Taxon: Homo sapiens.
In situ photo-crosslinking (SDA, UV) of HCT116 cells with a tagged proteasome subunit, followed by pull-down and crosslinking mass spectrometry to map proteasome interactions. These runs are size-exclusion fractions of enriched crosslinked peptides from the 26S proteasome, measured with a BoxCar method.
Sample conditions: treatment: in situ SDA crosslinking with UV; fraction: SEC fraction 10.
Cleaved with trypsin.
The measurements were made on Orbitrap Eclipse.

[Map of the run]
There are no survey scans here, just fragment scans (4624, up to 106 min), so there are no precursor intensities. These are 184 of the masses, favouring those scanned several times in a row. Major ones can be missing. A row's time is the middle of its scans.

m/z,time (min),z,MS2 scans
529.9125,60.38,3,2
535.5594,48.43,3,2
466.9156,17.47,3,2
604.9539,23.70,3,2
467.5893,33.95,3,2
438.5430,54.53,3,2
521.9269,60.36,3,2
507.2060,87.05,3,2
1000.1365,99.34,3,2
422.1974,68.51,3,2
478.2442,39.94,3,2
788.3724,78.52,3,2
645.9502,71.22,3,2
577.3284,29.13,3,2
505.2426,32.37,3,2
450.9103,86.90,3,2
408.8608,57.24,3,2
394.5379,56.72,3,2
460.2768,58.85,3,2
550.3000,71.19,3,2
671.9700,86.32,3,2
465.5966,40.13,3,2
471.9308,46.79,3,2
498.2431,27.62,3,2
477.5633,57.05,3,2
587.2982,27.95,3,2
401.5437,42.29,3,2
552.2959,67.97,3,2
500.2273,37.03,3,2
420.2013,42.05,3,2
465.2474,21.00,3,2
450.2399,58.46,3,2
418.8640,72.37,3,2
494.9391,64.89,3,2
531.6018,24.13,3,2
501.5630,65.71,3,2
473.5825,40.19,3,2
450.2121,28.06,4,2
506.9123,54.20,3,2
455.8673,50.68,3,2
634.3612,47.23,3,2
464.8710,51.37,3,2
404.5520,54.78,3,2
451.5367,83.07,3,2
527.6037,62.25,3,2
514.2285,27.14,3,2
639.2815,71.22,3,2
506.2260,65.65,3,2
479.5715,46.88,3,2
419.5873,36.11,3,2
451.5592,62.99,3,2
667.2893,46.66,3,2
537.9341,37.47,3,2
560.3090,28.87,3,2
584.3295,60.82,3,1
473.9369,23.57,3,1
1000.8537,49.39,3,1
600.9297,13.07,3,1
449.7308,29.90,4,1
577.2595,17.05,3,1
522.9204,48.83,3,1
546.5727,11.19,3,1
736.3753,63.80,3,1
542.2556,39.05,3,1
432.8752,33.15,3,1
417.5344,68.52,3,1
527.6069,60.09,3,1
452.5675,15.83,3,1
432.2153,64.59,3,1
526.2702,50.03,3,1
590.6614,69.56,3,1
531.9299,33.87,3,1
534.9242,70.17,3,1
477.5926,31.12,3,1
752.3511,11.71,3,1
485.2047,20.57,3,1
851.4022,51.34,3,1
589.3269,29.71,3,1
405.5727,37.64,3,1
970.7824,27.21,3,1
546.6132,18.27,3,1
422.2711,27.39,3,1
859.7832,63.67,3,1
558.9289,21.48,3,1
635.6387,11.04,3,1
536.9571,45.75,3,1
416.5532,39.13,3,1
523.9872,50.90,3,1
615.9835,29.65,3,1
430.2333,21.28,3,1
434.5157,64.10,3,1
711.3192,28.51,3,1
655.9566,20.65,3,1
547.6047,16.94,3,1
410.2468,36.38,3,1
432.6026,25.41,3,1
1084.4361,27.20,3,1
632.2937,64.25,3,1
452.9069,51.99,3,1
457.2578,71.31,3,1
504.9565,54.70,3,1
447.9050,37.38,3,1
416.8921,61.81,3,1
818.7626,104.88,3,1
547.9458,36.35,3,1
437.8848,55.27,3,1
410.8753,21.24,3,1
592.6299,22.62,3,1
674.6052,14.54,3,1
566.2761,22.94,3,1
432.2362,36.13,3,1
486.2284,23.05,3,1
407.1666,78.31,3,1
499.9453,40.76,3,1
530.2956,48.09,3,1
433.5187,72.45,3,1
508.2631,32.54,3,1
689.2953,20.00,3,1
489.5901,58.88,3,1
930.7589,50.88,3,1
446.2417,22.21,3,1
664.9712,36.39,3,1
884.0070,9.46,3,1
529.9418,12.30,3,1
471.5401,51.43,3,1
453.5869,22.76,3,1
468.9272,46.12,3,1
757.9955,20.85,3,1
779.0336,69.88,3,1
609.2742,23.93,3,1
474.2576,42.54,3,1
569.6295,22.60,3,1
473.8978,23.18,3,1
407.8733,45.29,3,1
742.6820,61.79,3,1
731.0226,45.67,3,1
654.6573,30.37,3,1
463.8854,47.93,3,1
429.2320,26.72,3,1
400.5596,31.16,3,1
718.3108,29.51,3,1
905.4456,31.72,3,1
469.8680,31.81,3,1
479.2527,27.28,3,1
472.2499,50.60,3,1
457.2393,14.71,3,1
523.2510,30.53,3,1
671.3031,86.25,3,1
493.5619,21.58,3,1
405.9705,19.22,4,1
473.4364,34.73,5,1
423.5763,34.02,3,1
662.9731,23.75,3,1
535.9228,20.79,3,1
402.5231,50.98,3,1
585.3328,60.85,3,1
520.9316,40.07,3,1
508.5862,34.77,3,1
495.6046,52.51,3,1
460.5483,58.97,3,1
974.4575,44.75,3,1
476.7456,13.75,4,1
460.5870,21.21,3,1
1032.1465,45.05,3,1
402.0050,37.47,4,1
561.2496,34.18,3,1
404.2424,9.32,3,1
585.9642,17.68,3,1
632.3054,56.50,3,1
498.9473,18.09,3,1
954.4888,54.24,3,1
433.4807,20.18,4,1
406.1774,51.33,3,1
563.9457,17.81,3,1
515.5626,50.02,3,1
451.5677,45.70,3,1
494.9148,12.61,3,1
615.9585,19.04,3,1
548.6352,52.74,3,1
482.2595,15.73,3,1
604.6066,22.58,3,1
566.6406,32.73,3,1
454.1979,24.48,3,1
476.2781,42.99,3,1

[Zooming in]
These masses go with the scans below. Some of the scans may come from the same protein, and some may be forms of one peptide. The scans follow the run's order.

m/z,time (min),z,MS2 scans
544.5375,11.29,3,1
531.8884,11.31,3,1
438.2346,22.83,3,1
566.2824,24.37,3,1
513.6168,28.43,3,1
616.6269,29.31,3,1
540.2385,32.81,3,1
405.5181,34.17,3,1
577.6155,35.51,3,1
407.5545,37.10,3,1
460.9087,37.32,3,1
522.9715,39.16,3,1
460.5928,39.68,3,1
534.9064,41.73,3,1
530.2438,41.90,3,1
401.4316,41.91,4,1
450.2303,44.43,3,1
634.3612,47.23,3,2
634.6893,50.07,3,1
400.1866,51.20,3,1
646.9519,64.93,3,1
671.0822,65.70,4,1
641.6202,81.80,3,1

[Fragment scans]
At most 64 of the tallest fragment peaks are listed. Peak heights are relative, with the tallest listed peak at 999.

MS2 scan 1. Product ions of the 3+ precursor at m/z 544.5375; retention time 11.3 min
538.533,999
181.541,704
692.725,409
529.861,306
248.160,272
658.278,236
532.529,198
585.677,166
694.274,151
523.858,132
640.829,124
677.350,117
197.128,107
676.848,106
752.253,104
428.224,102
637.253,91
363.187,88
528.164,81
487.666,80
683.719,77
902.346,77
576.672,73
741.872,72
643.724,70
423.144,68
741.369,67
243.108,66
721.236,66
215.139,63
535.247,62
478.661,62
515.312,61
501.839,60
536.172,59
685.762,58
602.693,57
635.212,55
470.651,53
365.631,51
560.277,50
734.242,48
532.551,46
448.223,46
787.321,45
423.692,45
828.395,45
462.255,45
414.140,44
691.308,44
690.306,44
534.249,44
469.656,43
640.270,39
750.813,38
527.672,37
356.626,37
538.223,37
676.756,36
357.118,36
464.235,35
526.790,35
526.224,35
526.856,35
Fragment assignments: 248.160 y2 | 356.626 y6-18(2+) | 357.118 y6-17(2+) | 363.187 y3 | 365.631 y6(2+) | 414.140 y7-18(2+) | 423.144 y7(2+) | 428.224 b4 | 462.255 y4 | 478.661 y8-18(2+) | 487.666 y8(2+) | 526.224 b5-17 | 528.164 b9(2+) | 536.172 y9-18(2+) | 538.533 p-18(3+) | 576.672 b10-18(2+) | 585.677 b10(2+) | 602.693 y10(2+) | 635.212 b11(2+) | 640.270 b6-18 | 658.278 b6 | 683.719 b12-18(2+) | 692.725 b12(2+) | 734.242 b13-18(2+) | 787.321 b7 | 902.346 b8
ID: RAAEDDEDDDVDTK and a calcium ion in place of two protons (+37.947 Da), position not fixed by the fragments - high, 90%
Source protein: Prothymosin alpha (PTMA, P06454)

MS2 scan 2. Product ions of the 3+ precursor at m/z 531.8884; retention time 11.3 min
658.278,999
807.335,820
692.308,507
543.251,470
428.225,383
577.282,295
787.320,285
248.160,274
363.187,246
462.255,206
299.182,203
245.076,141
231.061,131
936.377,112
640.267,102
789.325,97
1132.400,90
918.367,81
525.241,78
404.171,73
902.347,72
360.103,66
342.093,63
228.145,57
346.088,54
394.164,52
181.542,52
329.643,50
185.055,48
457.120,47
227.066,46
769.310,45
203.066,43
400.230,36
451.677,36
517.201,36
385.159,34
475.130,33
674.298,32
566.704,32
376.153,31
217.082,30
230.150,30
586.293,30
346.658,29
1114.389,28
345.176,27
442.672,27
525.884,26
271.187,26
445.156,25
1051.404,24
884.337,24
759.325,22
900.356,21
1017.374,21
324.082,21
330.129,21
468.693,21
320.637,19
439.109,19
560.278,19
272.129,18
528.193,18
Relative to scan 1, the neutral mass is about 37.95 Da lighter. Recurring here: scan 1's b4, b6, b7, b8, y2, y3 and y4. Shifted by that mass, divided by the ion's charge: that scan's b10(2+) to 566.704, y6(2+) to 346.658, y7(2+) to 404.171, y8(2+) to 468.693.
Fragment assignments: 203.066 DD-28 internal | 217.082 DT internal | 227.066 ED-18 internal | 228.145 b2 | 230.150 y2-18 | 231.061 DD internal | 245.076 ED internal | 248.160 y2 | 271.187 a3 | 272.129 b5(2+) | 299.182 b3 | 320.637 b6-18(2+) | 329.643 b6(2+) | 330.129 DDV internal | 342.093 EDD-18 internal | 345.176 y3-18 | 346.088 DDD internal | 346.658 y6(2+) | 360.103 EDD internal | 363.187 y3 | 385.159 b7-18(2+) | 394.164 b7(2+) | 400.230 a4 | 404.171 y7(2+) | 428.225 b4 | 442.672 b8-18(2+) | 445.156 DDDV internal | 451.677 b8(2+) | 462.255 y4 | 468.693 y8(2+) | 475.130 DDED internal | 517.201 y9-18(2+) | 525.241 b5-18 | 525.884 p-18(3+) | 543.251 b5 | 566.704 b10(2+) | 577.282 y5 | 640.267 b6-18 | 658.278 b6 | 674.298 y6-18 | 692.308 y6 | 759.325 a7 | 769.310 b7-18 | 787.320 b7 | 789.325 y7-18 | 807.335 y7 | 884.337 b8-18 | 902.347 b8 | 918.367 y8-18 | 936.377 y8 | 1017.374 b9 | 1051.404 y9 | 1114.389 b10-18 | 1132.400 b10
ID: RAAEDDEDDDVDTK - very high, 99%
Source protein: Prothymosin alpha (PTMA, P06454)

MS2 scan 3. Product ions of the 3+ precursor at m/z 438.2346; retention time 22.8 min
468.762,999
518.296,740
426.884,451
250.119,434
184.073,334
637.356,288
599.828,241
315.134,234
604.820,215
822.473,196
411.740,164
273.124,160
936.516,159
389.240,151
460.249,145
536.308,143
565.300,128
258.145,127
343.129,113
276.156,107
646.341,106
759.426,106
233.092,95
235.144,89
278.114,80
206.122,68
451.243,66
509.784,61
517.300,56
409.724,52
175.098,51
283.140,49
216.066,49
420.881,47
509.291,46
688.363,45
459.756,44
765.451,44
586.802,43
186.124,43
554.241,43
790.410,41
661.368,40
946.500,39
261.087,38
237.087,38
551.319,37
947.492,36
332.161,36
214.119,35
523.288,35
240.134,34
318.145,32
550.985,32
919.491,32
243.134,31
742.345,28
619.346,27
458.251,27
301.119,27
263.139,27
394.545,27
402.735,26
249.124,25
Fragment assignments: 186.124 GK internal | 214.119 VN internal | 235.144 YV-28 internal | 243.134 LE internal | 249.124 TF internal | 250.119 a2 | 258.145 y2-18 | 261.087 b2-17 | 263.139 YV internal | 276.156 y2 | 278.114 b2 | 389.240 y3 | 402.735 y7-18(2+) | 411.740 y7(2+) | 459.756 y8-18(2+) | 460.249 y8-17(2+) | 468.762 y8(2+) | 509.291 y9-18(2+) | 509.784 y9-17(2+) | 518.296 y9(2+) | 536.308 y4 | 599.828 y10(2+) | 619.346 y5-18 | 637.356 y5 | 765.451 y6 | 822.473 y7 | 919.491 y8-17 | 936.516 y8
ID: NYVNGKTFLEK - very high, 99%
Source protein: Proteasome subunit alpha type-2 (PSMA2, P25787)

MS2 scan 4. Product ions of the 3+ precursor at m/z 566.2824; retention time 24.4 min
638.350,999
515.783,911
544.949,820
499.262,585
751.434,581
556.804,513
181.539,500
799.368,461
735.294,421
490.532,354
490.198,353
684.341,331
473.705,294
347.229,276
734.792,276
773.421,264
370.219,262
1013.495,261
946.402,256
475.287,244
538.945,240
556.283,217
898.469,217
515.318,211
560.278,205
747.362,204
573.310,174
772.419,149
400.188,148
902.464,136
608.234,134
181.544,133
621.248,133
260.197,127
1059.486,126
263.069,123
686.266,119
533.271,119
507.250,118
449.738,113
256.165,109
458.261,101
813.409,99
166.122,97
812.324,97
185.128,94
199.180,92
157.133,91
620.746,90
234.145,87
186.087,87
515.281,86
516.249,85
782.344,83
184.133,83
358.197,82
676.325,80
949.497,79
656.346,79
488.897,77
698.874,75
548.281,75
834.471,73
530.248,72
Fragment assignments: 186.087 GQ internal | 260.197 y2 | 263.069 DM(ox) internal | 347.229 y3 | 370.219 b3 | 400.188 b7(2+) | 449.738 y7(2+) | 458.261 y4-17 | 473.705 b8(2+) | 475.287 y4 | 499.262 b4 | 507.250 y8(2+) | 530.248 b9(2+) | 544.949 p-64(3+) | 556.283 b5 | 560.278 p-18(3+) | 638.350 y5 | 656.346 a6 | 684.341 b6 | 751.434 y6 | 782.344 b7-17 | 799.368 b7 | 834.471 y7-64 | 898.469 y7 | 946.402 b8 | 949.497 y8-64 | 1013.495 y8 | 1059.486 b9
ID: RNVEGQDM(ox)LYQSLK - very high, 99%
Source protein: AP-1 complex subunit beta-1 (AP1B1, Q10567) (or a close relative)

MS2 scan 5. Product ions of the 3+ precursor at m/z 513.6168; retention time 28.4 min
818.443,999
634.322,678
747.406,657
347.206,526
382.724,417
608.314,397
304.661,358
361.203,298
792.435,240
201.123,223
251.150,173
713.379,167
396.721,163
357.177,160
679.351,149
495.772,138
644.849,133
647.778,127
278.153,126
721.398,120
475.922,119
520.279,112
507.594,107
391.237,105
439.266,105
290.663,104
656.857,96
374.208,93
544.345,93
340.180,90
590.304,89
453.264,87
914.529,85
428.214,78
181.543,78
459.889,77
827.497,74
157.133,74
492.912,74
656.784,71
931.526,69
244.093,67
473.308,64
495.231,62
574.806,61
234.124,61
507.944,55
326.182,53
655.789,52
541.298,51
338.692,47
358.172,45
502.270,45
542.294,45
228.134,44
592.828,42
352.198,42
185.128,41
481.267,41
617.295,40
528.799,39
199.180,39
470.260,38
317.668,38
Fragment assignments: 157.133 IA-28 internal | 185.128 IA internal | 228.134 IN internal | 244.093 NE internal | 251.150 b2 | 278.153 y2 | 304.661 b5(2+) | 317.668 y5(2+) | 352.198 b6-18(2+) | 357.177 INE internal | 358.172 KND internal | 361.203 b6(2+) | 374.208 y6(2+) | 391.237 y3 | 396.721 b7(2+) | 428.214 AINE internal | 453.264 b8(2+) | 470.260 INEL internal | 475.922 y12(3+) | 495.231 HKND internal | 502.270 y4-18 | 507.944 p-17(3+) | 520.279 y4 | 574.806 b10(2+) | 590.304 b5-18 | 608.314 b5 | 617.295 y5-17 | 634.322 y5 | 644.849 y11(2+) | 713.379 y12(2+) | 721.398 b6 | 747.406 y6 | 792.435 b7 | 818.443 y7 | 931.526 y8
ID: LHKNDIAINELMK - very high, 99%
Source protein: 26S proteasome non-ATPase regulatory subunit 7 (PSMD7, P51665)

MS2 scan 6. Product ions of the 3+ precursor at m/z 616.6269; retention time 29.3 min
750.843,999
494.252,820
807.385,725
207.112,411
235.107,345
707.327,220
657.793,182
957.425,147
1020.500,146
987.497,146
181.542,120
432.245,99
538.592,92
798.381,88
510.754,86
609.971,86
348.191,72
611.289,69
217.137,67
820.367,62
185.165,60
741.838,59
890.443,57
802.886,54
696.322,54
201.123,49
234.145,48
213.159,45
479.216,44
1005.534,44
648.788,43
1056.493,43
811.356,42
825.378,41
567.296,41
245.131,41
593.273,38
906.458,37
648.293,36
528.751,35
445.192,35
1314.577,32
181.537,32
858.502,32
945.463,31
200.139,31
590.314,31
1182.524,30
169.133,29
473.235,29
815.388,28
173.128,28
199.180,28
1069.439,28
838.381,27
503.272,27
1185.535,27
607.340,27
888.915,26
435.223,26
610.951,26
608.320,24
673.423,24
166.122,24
Fragment assignments: 173.128 IS-28 internal | 201.123 IS internal | 207.112 a2 | 234.145 y2 | 235.107 b2 | 348.191 b3 | 432.245 y4 | 435.223 b4 | 445.192 SVEE internal | 479.216 y9(2+) | 528.751 y10(2+) | 538.592 y15(3+) | 590.314 y6 | 593.273 y11(2+) | 610.951 p-17(3+) | 648.788 y12-18(2+) | 657.793 y12(2+) | 707.327 y13(2+) | 741.838 y14-18(2+) | 750.843 y14(2+) | 798.381 y15-18(2+) | 807.385 y15(2+) | 820.367 y8 | 888.915 y16(2+) | 957.425 y9 | 1056.493 y10 | 1185.535 y11 | 1314.577 y12
ID: AYISVEEVHDDGTPTSK - very high, 99%
Source protein: 26S proteasome non-ATPase regulatory subunit 7 (PSMD7, P51665)

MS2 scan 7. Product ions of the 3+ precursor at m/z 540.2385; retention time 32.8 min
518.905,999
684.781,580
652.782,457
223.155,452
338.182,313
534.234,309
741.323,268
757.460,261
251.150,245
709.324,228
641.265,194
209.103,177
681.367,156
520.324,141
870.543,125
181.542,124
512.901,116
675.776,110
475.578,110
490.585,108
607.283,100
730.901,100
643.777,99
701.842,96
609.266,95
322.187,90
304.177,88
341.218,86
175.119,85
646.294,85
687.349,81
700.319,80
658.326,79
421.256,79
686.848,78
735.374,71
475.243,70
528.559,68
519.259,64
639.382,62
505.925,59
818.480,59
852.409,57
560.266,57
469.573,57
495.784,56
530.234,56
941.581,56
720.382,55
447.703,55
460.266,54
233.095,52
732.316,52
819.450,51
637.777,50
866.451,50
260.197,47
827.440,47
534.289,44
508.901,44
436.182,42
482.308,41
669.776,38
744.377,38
Fragment assignments: 175.119 y1 | 223.155 a2 | 251.150 b2 | 338.182 y2 | 421.256 b4 | 518.905 p-64(3+) | 520.324 b5 | 534.234 p-18(3+) | 641.265 b12(2+) | 652.782 y12-64(2+) | 675.776 y12-18(2+) | 684.781 y12(2+) | 709.324 y13-64(2+) | 732.316 y13-18(2+) | 741.323 y13(2+) | 827.440 b8
ID: HIGLVYSGM(ox)GPDYR, carrying a calcium ion in place of two protons (+37.947 Da) at an undetermined site - high, 90%
Source protein: Proteasome subunit alpha type-2 (PSMA2, P25787)

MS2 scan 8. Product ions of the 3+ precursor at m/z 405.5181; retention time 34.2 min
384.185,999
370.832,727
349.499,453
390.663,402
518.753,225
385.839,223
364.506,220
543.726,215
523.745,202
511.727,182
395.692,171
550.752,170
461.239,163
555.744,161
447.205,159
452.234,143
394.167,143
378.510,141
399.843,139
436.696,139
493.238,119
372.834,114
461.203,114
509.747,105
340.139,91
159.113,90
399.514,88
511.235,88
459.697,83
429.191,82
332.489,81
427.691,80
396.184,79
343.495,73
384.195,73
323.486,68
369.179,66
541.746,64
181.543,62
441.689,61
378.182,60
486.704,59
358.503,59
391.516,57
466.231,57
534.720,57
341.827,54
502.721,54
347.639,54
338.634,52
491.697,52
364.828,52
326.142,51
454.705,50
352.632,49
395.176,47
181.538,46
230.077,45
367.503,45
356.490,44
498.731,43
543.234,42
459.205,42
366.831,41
Fragment assignments: no assignments
ID: unassigned

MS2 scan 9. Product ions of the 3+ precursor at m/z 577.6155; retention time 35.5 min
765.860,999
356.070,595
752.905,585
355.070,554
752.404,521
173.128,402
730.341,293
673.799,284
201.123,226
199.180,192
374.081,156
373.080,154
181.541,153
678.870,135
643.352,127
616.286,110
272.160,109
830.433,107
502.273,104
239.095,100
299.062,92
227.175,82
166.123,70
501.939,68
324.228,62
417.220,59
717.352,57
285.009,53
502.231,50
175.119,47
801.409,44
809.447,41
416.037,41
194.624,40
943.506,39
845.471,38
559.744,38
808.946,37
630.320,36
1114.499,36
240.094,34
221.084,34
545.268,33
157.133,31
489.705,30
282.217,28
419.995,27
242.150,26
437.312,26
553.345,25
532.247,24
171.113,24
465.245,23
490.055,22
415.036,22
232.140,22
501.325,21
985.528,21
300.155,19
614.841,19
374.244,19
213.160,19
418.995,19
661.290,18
Fragment assignments: 173.128 a2 | 175.119 y1 | 201.123 b2 | 272.160 b3 | 300.155 ALD internal | 417.220 y3 | 502.231 y8(2+) | 532.247 y4 | 559.744 y9(2+) | 616.286 y10(2+) | 661.290 y5 | 673.799 y11(2+) | 730.341 y12(2+) | 765.860 y13(2+)
ID: SLALDIDRDAEDQNR - very high, 99%
Source protein: BET1-like protein (BET1L, Q9NYM9)

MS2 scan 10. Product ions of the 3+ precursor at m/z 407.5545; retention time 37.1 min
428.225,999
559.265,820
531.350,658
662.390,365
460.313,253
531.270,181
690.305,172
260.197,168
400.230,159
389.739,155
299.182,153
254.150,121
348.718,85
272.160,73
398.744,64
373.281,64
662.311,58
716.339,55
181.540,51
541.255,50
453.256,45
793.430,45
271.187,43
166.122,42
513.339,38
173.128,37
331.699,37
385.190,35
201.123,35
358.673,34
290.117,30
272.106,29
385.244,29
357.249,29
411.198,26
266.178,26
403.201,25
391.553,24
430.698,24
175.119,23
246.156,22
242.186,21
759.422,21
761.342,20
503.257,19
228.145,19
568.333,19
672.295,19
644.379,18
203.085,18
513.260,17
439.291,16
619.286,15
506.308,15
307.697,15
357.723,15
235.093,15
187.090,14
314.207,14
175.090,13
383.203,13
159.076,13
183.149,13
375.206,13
Fragment assignments: 159.076 AS internal | 173.128 SL-28 internal | 175.090 MA-28 internal | 201.123 SL internal | 203.085 MA internal | 228.145 b2 | 242.186 y2-18 | 254.150 ASL-18 internal | 260.197 y2 | 266.178 y5(2+) | 271.187 a3 | 272.106 MAS-18 internal | 272.160 ASL internal | 290.117 MAS internal | 299.182 b3 | 314.207 SLL internal | 331.699 y6(2+) | 373.281 y3 | 385.244 ASLL internal | 400.230 a4 | 403.201 MASL internal | 411.198 b4-17 | 428.225 b4 | 460.313 y4 | 513.339 y5-18 | 531.270 a5 | 531.350 y5 | 541.255 b5-18 | 559.265 b5 | 644.379 y6-18 | 662.311 a6 | 662.390 y6 | 672.295 b6-18 | 690.305 b6 | 761.342 b7 | 793.430 y7
ID: RAAEMMASLLK - very high, 99%
Source protein: Kinesin-1 heavy chain (KIF5B, P33176)

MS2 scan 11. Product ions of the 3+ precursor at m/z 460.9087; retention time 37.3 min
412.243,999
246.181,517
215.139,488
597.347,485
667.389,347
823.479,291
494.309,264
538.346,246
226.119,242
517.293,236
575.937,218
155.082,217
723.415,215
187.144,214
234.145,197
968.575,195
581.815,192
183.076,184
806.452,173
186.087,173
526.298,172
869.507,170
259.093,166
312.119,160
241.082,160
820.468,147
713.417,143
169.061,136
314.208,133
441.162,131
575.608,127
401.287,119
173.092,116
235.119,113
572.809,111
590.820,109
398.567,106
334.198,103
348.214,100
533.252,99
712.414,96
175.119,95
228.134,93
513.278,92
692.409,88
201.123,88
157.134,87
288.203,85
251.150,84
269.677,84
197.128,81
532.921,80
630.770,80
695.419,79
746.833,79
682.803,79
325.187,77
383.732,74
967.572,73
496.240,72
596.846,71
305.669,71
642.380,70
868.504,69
Fragment assignments: 173.092 a2 | 175.119 y1 | 183.076 b2-18 | 269.677 y4(2+) | 288.203 y2 | 312.119 b3-18 | 334.198 y5(2+) | 383.732 y6(2+) | 401.287 y3 | 412.243 y7(2+) | 441.162 b4-18 | 517.293 y9-18(2+) | 526.298 y9(2+) | 538.346 y4 | 581.815 y10-18(2+) | 590.820 y10(2+) | 667.389 y5 | 806.452 y7-17 | 823.479 y7
ID: EAEEVGVEHLLR - very high, 99%
Source protein: 26S proteasome non-ATPase regulatory subunit 7 (PSMD7, P51665)

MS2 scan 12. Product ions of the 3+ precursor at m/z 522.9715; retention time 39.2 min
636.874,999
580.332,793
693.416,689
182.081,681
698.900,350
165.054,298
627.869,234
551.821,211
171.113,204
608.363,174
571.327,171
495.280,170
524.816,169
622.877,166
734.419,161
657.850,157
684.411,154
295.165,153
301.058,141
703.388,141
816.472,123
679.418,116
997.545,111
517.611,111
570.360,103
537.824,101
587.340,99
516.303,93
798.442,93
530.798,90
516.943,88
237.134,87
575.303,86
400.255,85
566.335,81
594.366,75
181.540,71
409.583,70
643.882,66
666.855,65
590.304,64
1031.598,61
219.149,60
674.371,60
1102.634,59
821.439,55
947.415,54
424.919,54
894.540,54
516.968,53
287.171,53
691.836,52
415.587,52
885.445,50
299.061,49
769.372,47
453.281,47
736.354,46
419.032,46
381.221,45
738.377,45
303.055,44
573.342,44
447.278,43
Fragment assignments: 171.113 b2 | 182.081 y1 | 287.171 TGK internal | 295.165 y2 | 400.255 TGKL internal | 516.303 b10(2+) | 516.968 p-18(3+) | 570.360 b6 | 571.327 b11-18(2+) | 580.332 b11(2+) | 590.304 PINHQ internal | 627.869 b12-18(2+) | 636.874 b12(2+) | 684.411 b13-18(2+) | 693.416 b13(2+) | 698.900 y12(2+) | 703.388 PINHQI internal | 734.419 y13(2+) | 894.540 b9 | 997.545 y8 | 1031.598 b10
ID: VATGKLPINHQIIY - very high, 99%
Source protein: 26S proteasome non-ATPase regulatory subunit 7 (PSMD7, P51665)

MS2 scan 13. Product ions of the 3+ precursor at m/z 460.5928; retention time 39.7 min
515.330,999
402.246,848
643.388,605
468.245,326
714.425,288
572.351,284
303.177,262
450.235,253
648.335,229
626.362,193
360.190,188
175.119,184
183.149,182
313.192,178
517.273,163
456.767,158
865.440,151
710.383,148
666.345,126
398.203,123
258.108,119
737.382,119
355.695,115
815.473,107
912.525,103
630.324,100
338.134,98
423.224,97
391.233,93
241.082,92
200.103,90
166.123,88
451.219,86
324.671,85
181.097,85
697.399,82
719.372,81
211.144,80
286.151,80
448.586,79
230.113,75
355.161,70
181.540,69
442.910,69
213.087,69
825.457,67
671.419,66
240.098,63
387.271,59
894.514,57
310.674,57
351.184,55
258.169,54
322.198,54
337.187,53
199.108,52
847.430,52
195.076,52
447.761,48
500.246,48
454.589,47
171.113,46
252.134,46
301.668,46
Fragment assignments: 171.113 PT-28 internal | 175.119 y1 | 181.097 PT-18 internal | 183.149 PI-28 internal | 199.108 PT internal | 200.103 AQ internal | 211.144 PI internal | 230.113 a2 | 240.098 b2-18 | 241.082 b2-17 | 258.108 b2 | 258.169 y4(2+) | 286.151 y2-17 | 303.177 y2 | 322.198 y5(2+) | 338.134 b3-17 | 355.161 b3 | 398.203 PTAQ internal | 402.246 y3 | 447.761 y8-18(2+) | 450.235 b4-18 | 451.219 b4-17 | 454.589 p-18(3+) | 456.767 y8(2+) | 468.245 b4 | 515.330 y4 | 626.362 y11(2+) | 643.388 y5 | 648.335 b6-18 | 666.345 b6 | 697.399 y6-17 | 714.425 y6 | 719.372 b7-18 | 737.382 b7 | 815.473 y7 | 847.430 b8-18 | 865.440 b8 | 894.514 y8-18 | 912.525 y8
ID: QEPIPTAQLVQR - very high, 99%
Source protein: Proteasome subunit alpha type-2 (PSMA2, P25787)

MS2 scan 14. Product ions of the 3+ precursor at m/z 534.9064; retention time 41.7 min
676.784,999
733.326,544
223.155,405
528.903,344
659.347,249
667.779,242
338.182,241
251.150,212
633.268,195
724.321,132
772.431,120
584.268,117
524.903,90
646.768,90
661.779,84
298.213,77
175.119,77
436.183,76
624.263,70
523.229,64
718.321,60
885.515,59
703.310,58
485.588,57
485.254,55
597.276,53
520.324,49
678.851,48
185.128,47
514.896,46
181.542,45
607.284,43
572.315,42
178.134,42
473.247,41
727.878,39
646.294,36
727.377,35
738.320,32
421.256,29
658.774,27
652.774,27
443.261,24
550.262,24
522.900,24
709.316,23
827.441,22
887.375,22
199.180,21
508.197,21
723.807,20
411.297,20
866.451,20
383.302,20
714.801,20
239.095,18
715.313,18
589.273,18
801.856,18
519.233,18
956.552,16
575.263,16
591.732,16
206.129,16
Fragment assignments: no assignments
ID: unknown

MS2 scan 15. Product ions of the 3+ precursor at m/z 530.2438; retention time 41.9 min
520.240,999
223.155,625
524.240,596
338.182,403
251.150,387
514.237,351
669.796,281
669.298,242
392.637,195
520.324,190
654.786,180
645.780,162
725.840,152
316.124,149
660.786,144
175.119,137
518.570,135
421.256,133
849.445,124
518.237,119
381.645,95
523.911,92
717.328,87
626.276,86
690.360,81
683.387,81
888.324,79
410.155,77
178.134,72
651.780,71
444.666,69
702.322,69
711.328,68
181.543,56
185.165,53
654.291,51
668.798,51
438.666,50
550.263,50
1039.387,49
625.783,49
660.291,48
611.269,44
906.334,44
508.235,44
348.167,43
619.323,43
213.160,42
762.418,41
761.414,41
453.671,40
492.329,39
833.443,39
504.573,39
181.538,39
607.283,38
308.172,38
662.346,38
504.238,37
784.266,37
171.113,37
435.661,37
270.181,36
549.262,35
Fragment assignments: no assignments
ID: none found

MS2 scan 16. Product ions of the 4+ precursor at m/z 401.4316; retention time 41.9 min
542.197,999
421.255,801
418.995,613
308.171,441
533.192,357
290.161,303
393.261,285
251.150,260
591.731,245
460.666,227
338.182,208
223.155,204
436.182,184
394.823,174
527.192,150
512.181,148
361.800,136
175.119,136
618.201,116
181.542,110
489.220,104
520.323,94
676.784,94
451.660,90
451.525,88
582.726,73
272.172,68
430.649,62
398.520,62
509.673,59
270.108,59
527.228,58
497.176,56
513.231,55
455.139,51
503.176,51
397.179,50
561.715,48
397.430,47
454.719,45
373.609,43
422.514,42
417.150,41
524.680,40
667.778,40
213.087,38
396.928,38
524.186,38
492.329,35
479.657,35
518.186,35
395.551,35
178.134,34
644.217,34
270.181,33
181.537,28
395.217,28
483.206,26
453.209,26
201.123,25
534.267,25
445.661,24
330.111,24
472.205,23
Fragment assignments: no assignments
ID: no peptide assigned

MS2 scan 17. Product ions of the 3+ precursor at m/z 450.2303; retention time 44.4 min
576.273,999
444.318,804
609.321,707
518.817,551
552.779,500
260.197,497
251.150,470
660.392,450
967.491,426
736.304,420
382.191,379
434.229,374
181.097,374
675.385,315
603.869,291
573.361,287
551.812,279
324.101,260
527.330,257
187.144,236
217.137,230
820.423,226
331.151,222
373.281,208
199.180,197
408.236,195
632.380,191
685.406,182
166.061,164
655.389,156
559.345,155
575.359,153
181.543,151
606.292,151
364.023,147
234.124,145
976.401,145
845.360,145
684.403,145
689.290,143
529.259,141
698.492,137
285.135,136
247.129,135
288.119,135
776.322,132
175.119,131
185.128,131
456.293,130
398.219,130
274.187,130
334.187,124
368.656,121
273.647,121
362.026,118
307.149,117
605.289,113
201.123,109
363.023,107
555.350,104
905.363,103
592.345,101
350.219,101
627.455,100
Fragment assignments: 187.144 y3(2+) | 217.137 a2 | 260.197 y2 | 288.119 SEA internal | 373.281 y3 | 382.191 b3 | 398.219 IHF internal | 444.318 y4 | 529.259 b4 | 552.779 y9(2+) | 555.350 y5-18 | 573.361 y5 | 609.321 y10(2+) | 660.392 y6 | 689.290 b5 | 776.322 b6 | 820.423 y7 | 905.363 b7 | 967.491 y8 | 976.401 b8
ID: MIHFC(cam)SEALLK - very high, 99%
Source protein: E3 ubiquitin-protein ligase HECTD1 (HECTD1, Q9ULT8)

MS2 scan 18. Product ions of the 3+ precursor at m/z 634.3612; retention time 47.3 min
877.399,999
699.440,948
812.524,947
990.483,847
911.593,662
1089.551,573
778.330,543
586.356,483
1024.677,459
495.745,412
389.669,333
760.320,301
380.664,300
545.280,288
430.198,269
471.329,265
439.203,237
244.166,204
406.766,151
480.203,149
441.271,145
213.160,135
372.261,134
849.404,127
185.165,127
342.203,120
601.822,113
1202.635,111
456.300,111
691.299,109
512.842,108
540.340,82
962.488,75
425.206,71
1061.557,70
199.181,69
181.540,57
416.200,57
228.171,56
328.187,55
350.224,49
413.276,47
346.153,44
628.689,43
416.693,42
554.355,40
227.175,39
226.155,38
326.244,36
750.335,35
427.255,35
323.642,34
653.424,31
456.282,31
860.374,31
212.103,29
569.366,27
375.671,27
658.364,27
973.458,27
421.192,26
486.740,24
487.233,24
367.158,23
Fragment assignments: 185.165 VL-28 internal | 199.181 II-28 internal | 212.103 PN internal | 213.160 VL internal | 226.155 y2-18 | 227.175 II internal | 228.171 VK internal | 244.166 y2 | 326.244 LVI internal | 328.187 IDV internal | 342.203 IID internal | 346.153 b5(2+) | 350.224 y6(2+) | 372.261 y3 | 380.664 b6-18(2+) | 389.669 b6(2+) | 406.766 y7(2+) | 430.198 b7-18(2+) | 439.203 b7(2+) | 441.271 VIID internal | 456.282 IDVK internal | 456.300 y8(2+) | 471.329 y4 | 480.203 b3 | 486.740 b8-18(2+) | 487.233 b8-17(2+) | 495.745 b8(2+) | 512.842 y9(2+) | 545.280 b9(2+) | 586.356 y5 | 601.822 b10(2+) | 628.689 p-17(3+) | 658.364 b11(2+) | 691.299 b5 | 699.440 y6 | 750.335 a6 | 760.320 b6-18 | 778.330 b6 | 812.524 y7 | 849.404 a7 | 860.374 b7-17 | 877.399 b7 | 911.593 y8 | 962.488 a8 | 973.458 b8-17 | 990.483 b8 | 1024.677 y9 | 1061.557 a9 | 1089.551 b9 | 1202.635 b10
ID: RYC(cam)PNSVLVIIDVKPK - very high, 99%
Source protein: 26S proteasome non-ATPase regulatory subunit 7 (PSMD7, P51665)

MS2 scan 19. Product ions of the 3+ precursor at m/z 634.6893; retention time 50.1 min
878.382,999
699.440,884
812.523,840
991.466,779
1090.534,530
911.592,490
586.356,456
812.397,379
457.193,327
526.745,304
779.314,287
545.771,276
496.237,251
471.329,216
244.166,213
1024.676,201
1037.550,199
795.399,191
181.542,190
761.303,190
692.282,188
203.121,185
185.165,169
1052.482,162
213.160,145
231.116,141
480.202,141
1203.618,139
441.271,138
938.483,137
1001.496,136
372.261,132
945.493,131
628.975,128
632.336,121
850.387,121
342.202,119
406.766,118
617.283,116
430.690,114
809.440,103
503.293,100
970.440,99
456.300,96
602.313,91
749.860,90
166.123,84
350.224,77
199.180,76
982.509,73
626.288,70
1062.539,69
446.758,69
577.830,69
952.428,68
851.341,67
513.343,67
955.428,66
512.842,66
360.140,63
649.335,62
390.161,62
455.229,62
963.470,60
Against scan 18, the neutral mass is about 0.98 Da heavier. Recurring here: that scan's y6, y6(2+), y7, y7(2+), y8, y8(2+), y9 and y9(2+). Shifted by that mass, divided by the ion's charge: that scan's b5 to 692.282, b6 to 779.314, b6(2+) to 390.161, b7 to 878.382, b8 to 991.466.
Fragment assignments: 185.165 VL-28 internal | 213.160 VL internal | 244.166 y2 | 342.202 IID internal | 350.224 y6(2+) | 372.261 y3 | 390.161 b6(2+) | 406.766 y7(2+) | 430.690 b7-18(2+) | 441.271 VIID internal | 456.300 y8(2+) | 471.329 y4 | 480.202 b3 | 496.237 b8(2+) | 512.842 y9(2+) | 513.343 y9(2+)+i | 545.771 b9(2+) | 586.356 y5 | 602.313 b10(2+) | 692.282 b5 | 699.440 y6 | 761.303 b6-18 | 779.314 b6 | 812.523 y7 | 850.387 a7 | 878.382 b7 | 911.592 y8 | 963.470 a8 | 991.466 b8 | 1024.676 y9 | 1062.539 a9 | 1090.534 b9 | 1203.618 b10
ID: RYC(cam)PN(deam)SVLVIIDVKPK - very high, 98%
Source protein: 26S proteasome non-ATPase regulatory subunit 7 (PSMD7, P51665)

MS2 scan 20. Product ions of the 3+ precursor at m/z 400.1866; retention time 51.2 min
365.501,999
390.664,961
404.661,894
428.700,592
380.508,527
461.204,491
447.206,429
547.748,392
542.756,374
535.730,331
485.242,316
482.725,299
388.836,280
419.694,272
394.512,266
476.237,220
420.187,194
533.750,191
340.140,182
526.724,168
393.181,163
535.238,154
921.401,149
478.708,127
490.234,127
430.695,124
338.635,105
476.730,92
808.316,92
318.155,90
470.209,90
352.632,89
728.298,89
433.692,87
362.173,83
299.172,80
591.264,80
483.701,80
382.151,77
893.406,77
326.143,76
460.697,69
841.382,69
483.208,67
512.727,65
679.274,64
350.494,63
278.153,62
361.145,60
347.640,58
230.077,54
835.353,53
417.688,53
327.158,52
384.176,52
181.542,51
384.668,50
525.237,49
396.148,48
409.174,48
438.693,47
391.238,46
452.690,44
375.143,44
Fragment assignments: 230.077 b2 | 278.153 y2 | 299.172 AIN internal | 362.173 y9(3+) | 384.176 y6-18(2+) | 384.668 y6-17(2+) | 391.238 y3 | 393.181 y6(2+) | 394.512 p-17(3+) | 419.694 y7-18(2+) | 420.187 y7-17(2+) | 428.700 y7(2+) | 476.237 y8-18(2+) | 476.730 y8-17(2+) | 485.242 y8(2+) | 533.750 y9-18(2+) | 542.756 y9(2+) | 808.316 b7 | 893.406 a8 | 921.401 b8
ID: NDIAINELMK and a calcium ion in place of two protons (+37.947 Da), position not fixed by the fragments - high, 90%
Source protein: 26S proteasome non-ATPase regulatory subunit 7 (PSMD7, P51665)

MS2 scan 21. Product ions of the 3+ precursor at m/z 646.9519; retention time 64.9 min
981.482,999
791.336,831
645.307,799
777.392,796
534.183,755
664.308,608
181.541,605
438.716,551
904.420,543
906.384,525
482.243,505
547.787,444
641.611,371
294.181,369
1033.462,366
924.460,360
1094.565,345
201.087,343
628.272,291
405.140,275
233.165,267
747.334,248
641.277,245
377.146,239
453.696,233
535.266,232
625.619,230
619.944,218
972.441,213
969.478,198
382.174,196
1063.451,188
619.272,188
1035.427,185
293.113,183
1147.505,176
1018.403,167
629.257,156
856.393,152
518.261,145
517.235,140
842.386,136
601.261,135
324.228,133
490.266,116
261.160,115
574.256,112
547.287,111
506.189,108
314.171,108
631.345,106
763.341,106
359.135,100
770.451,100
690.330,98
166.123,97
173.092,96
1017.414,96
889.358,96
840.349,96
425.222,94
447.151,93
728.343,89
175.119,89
Fragment assignments: 233.165 a2 | 261.160 b2 | 294.181 y2 | 425.222 y3 | 453.696 y7(2+) | 482.243 y4 | 517.235 b8(2+) | 574.256 b9(2+) | 625.619 p-64(3+) | 628.272 b5 | 641.277 p-17(3+) | 641.611 p-17(3+)+i | 645.307 y5 | 728.343 y6-64 | 763.341 a6 | 791.336 b6 | 842.386 y7-64 | 889.358 y7-17 | 904.420 b7 | 906.384 y7 | 1017.414 y8-18 | 1018.403 y8-17 | 1033.462 b8 | 1035.427 y8 | 1147.505 b9
ID: FLDHDYLENM(ox)YGMFK - very high, 99%
Source protein: 26S proteasome non-ATPase regulatory subunit 7 (PSMD7, P51665)

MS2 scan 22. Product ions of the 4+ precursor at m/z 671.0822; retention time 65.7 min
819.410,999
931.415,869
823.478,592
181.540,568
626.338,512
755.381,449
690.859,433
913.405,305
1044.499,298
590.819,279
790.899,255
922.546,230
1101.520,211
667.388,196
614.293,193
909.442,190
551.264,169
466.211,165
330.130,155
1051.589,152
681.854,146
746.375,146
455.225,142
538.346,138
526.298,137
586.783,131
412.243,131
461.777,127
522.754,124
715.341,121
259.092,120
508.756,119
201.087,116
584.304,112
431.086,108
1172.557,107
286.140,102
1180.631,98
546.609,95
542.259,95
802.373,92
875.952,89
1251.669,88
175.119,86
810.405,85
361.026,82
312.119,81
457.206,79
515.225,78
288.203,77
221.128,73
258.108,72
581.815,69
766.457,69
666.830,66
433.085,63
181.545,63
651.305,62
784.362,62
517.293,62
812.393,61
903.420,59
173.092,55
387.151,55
Compared with scan 11, the neutral mass is about 1300.60 Da heavier. Recurring here: scan 11's y1, y2, y4, y5, y7, y7(2+), y9(2+) and y10(2+).
Fragment assignments: 173.092 AE-28 internal | 175.119 y1 | 201.087 AE internal | 221.128 a2 | 258.108 GAE internal | 259.092 EE internal | 286.140 EVG internal | 288.203 y2 | 312.119 AEE-18 internal | 330.130 AEE internal | 387.151 GAEE internal | 412.243 y7(2+) | 457.206 b8-18(2+) | 461.777 y8(2+) | 466.211 b8(2+) | 515.225 b4 | 517.293 y9-18(2+) | 522.754 b9(2+) | 526.298 y9(2+) | 538.346 y4 | 542.259 b10-18(2+) | 546.609 y15(3+) | 551.264 b10(2+) | 581.815 y10-18(2+) | 584.304 y16(3+) | 586.783 b11(2+) | 590.819 y10(2+) | 614.293 b5 | 626.338 y11(2+) | 651.305 b12(2+) | 666.830 p-17(4+) | 667.388 y5 | 681.854 y12-18(2+) | 690.859 y12(2+) | 715.341 b6 | 746.375 y13-18(2+) | 755.381 y13(2+) | 766.457 y6 | 784.362 b7-18 | 790.899 y14(2+) | 802.373 b7 | 810.405 y15-18(2+) | 819.410 y15(2+) | 823.478 y7 | 875.952 y16(2+) | 903.420 a8 | 913.405 b8-18 | 922.546 y8 | 931.415 b8 | 1044.499 b9 | 1051.589 y9 | 1101.520 b10 | 1172.557 b11 | 1180.631 y10 | 1251.669 y11
ID: TFEHVTSEIGAEEAEEVGVEHLLR - very high, 99%
Source protein: 26S proteasome non-ATPase regulatory subunit 7 (PSMD7, P51665)

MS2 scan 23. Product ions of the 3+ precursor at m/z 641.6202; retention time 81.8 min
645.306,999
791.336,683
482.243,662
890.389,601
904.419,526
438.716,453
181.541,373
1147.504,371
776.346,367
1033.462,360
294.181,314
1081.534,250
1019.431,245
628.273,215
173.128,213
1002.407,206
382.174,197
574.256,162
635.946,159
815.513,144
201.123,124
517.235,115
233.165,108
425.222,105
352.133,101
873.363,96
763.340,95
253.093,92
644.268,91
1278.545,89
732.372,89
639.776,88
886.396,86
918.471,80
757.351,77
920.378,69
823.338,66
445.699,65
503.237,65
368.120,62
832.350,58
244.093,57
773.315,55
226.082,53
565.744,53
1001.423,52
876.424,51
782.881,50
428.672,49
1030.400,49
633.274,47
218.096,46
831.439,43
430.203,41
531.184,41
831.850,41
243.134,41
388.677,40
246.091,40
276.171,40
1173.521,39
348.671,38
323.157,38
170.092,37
Compared with scan 21, the neutral mass is about 16.00 Da lighter. Shared peaks include that scan's b8, b8(2+), b9, b9(2+), y2, y3, y4 and y5. Shifted by that mass, divided by the ion's charge: that scan's y7 to 890.389, y7(2+) to 445.699, y8 to 1019.431.
Fragment assignments: 218.096 NM-28 internal | 226.082 EN-18 internal | 233.165 a2 | 243.134 LE internal | 244.093 EN internal | 246.091 NM internal | 253.093 DH internal | 276.171 y2-18 | 294.181 y2 | 323.157 y5(2+) | 352.133 MYG internal | 368.120 DHD internal | 388.677 y6(2+) | 425.222 y3 | 445.699 y7(2+) | 482.243 y4 | 517.235 b8(2+) | 531.184 DHDY internal | 565.744 b9-17(2+) | 574.256 b9(2+) | 628.273 b5 | 635.946 p-17(3+) | 639.776 b10(2+) | 645.306 y5 | 763.340 a6 | 776.346 y6 | 791.336 b6 | 823.338 y13-17(2+) | 831.850 y13(2+) | 832.350 y13(2+)+i | 873.363 y7-17 | 876.424 a7 | 890.389 y7 | 904.419 b7 | 1001.423 y8-18 | 1002.407 y8-17 | 1019.431 y8 | 1033.462 b8 | 1147.504 b9 | 1278.545 b10
ID: FLDHDYLENMYGMFK - very high, 99%
Source protein: 26S proteasome non-ATPase regulatory subunit 7 (PSMD7, P51665)

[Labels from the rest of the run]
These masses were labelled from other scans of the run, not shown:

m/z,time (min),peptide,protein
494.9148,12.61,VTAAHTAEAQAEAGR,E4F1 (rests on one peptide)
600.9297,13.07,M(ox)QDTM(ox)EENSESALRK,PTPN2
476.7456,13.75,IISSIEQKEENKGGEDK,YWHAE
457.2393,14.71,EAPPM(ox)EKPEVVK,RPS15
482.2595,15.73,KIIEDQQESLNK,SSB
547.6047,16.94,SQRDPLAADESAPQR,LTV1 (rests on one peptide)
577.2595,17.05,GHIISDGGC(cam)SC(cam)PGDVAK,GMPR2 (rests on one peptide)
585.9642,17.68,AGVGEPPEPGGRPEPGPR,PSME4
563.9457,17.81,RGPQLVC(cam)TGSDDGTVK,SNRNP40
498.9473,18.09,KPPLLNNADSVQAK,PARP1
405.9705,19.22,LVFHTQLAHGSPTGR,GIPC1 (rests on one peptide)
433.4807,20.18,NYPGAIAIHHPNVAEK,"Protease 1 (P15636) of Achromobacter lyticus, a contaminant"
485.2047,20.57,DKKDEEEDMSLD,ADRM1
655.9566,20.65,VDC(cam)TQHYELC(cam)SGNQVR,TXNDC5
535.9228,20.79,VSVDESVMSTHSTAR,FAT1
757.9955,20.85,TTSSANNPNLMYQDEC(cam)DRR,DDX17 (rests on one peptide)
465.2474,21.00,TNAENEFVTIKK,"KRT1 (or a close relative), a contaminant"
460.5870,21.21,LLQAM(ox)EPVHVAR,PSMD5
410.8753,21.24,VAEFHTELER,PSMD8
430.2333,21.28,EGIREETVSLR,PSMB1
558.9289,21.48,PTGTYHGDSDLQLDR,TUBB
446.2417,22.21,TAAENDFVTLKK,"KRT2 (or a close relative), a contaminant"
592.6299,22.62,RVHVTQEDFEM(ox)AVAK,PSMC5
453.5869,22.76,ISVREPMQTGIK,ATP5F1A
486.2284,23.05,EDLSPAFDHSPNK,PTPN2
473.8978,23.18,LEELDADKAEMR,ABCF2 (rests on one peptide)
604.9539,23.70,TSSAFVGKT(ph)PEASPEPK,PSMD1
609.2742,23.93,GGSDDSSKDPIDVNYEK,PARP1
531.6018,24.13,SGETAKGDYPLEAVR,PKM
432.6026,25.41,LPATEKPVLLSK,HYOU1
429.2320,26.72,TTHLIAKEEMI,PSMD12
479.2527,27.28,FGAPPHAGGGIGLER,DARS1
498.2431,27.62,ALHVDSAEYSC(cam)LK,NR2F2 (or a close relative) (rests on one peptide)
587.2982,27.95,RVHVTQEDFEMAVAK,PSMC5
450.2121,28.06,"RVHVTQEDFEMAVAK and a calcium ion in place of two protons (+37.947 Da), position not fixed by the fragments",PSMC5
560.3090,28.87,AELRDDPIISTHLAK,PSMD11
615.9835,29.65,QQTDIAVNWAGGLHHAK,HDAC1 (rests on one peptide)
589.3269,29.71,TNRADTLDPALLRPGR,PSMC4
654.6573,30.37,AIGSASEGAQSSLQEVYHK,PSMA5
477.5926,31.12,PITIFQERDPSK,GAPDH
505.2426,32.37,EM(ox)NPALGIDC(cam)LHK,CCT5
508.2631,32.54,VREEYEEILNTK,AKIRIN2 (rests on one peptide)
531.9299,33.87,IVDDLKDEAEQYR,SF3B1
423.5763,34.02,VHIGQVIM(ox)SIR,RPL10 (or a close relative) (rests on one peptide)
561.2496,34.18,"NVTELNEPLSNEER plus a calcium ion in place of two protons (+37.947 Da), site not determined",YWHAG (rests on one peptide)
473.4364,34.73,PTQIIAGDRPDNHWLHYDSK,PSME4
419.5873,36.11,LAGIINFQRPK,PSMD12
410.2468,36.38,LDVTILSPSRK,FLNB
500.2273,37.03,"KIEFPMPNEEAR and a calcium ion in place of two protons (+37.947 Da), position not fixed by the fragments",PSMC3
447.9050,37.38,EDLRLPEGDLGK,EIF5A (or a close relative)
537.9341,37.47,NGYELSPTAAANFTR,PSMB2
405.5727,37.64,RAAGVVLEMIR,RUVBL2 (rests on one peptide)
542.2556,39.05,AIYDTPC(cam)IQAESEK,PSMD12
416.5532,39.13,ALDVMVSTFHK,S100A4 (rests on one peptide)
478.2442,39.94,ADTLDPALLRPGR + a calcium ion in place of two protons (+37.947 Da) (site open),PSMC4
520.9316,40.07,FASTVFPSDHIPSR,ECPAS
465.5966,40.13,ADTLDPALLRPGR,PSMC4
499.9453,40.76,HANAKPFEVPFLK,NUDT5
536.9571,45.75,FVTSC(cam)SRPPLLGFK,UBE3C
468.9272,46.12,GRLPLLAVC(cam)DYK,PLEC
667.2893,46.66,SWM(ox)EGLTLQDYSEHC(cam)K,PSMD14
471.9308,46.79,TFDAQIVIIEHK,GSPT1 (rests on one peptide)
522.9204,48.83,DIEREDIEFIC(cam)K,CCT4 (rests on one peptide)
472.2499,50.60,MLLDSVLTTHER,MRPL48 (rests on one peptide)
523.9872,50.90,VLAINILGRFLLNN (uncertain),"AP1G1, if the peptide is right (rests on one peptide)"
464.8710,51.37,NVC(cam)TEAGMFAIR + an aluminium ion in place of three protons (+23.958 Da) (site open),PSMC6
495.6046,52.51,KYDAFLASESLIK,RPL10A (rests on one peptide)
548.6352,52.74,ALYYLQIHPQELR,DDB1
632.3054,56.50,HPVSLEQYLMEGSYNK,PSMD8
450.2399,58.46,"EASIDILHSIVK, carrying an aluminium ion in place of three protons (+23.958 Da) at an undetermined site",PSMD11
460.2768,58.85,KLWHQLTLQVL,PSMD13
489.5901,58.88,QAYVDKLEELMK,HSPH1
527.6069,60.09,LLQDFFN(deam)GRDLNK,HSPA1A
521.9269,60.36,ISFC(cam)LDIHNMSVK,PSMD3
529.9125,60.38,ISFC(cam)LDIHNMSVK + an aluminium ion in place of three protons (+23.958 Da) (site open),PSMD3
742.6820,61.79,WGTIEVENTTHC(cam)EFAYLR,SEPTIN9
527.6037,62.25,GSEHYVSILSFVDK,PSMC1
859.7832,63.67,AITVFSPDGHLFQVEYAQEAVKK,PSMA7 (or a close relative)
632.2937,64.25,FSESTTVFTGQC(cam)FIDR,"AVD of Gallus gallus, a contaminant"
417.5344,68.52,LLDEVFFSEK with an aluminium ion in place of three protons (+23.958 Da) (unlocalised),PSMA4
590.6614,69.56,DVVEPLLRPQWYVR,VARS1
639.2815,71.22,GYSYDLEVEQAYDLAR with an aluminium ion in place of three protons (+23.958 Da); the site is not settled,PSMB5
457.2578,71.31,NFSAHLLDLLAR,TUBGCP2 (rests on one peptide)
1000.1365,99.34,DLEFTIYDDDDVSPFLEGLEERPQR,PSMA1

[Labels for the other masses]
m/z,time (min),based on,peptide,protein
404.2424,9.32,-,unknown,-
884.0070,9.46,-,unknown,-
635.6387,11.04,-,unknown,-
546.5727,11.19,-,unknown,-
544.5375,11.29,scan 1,"RAAEDDEDDDVDTK, carrying a calcium ion in place of two protons (+37.947 Da) at an undetermined site",PTMA
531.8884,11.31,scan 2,RAAEDDEDDDVDTK,PTMA
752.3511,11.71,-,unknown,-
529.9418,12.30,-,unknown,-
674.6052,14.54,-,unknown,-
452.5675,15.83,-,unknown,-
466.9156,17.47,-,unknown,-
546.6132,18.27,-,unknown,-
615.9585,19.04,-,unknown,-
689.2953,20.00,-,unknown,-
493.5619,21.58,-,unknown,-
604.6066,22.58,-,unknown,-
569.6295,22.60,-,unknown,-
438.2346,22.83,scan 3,NYVNGKTFLEK,PSMA2
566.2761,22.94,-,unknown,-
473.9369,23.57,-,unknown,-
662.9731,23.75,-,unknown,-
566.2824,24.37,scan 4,RNVEGQDM(ox)LYQSLK,AP1B1 (or a close relative)
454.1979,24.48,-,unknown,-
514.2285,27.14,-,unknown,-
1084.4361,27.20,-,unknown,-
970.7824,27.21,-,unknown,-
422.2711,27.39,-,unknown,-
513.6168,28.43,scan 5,LHKNDIAINELMK,PSMD7
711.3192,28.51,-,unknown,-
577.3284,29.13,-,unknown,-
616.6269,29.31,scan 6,AYISVEEVHDDGTPTSK,PSMD7
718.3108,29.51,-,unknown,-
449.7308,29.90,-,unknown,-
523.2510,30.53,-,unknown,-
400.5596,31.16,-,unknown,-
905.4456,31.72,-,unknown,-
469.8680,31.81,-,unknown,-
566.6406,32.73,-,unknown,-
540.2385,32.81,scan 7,"HIGLVYSGM(ox)GPDYR and a calcium ion in place of two protons (+37.947 Da), position not fixed by the fragments",PSMA2
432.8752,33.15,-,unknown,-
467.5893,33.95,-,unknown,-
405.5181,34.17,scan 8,unknown,-
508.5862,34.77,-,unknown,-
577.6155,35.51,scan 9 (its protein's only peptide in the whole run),SLALDIDRDAEDQNR,BET1L (rests on one peptide)
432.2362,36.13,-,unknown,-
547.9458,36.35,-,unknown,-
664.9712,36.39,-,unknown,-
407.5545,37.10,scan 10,RAAEMMASLLK,KIF5B
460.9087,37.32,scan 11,EAEEVGVEHLLR,PSMD7
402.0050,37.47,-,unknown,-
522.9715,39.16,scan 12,VATGKLPINHQIIY,PSMD7
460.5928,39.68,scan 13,QEPIPTAQLVQR,PSMA2
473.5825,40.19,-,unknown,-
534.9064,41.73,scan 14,unknown,-
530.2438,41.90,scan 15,unknown,-
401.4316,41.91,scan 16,unknown,-
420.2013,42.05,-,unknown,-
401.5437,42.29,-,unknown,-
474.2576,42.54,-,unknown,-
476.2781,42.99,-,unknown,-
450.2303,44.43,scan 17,MIHFC(cam)SEALLK,HECTD1
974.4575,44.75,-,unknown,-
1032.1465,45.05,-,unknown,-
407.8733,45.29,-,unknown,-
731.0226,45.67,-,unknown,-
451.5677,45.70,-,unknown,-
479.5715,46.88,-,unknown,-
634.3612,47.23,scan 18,RYC(cam)PNSVLVIIDVKPK,PSMD7
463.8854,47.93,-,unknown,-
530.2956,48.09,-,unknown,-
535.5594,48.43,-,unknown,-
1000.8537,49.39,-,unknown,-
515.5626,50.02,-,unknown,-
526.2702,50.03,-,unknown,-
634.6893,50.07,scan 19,RYC(cam)PN(deam)SVLVIIDVKPK,PSMD7
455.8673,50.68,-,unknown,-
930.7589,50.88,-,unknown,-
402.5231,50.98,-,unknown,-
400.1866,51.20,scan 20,"NDIAINELMK and a calcium ion in place of two protons (+37.947 Da), position not fixed by the fragments",PSMD7
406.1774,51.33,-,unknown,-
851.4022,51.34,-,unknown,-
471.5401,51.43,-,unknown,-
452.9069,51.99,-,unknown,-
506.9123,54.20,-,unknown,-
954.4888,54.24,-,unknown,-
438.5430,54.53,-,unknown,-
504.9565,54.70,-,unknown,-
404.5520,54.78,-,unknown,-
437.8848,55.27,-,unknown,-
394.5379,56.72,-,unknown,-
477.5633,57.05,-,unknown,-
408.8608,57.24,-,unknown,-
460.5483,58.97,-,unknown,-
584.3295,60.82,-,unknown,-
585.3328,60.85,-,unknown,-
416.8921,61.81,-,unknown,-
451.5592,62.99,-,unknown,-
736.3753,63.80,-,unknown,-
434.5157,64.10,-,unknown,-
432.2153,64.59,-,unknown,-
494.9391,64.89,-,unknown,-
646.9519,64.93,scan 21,FLDHDYLENM(ox)YGMFK,PSMD7
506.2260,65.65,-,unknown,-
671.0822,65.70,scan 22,TFEHVTSEIGAEEAEEVGVEHLLR,PSMD7
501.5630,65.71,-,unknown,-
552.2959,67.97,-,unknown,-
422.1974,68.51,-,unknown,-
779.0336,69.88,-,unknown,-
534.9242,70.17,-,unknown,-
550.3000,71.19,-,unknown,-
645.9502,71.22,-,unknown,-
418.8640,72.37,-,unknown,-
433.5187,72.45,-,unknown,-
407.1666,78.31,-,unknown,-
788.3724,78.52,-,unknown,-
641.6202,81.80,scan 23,FLDHDYLENMYGMFK,PSMD7
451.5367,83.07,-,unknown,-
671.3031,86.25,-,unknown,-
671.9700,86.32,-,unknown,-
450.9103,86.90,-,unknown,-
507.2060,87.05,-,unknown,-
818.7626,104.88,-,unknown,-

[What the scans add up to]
- Scans 3, 7 and 13: 3 peptides of Proteasome subunit alpha type-2 (PSMA2, P25787). These scans cover residues 71-84, 102-113 and 166-176 of its 234 residues.
- Scans 5, 6, 11, 12, 18, 19, 20, 21, 22 and 23: 8 peptides of 26S proteasome non-ATPase regulatory subunit 7 (PSMD7, P51665). These scans cover residues 69-83, 101-129, 137-177 and 215-228 of its 324 residues.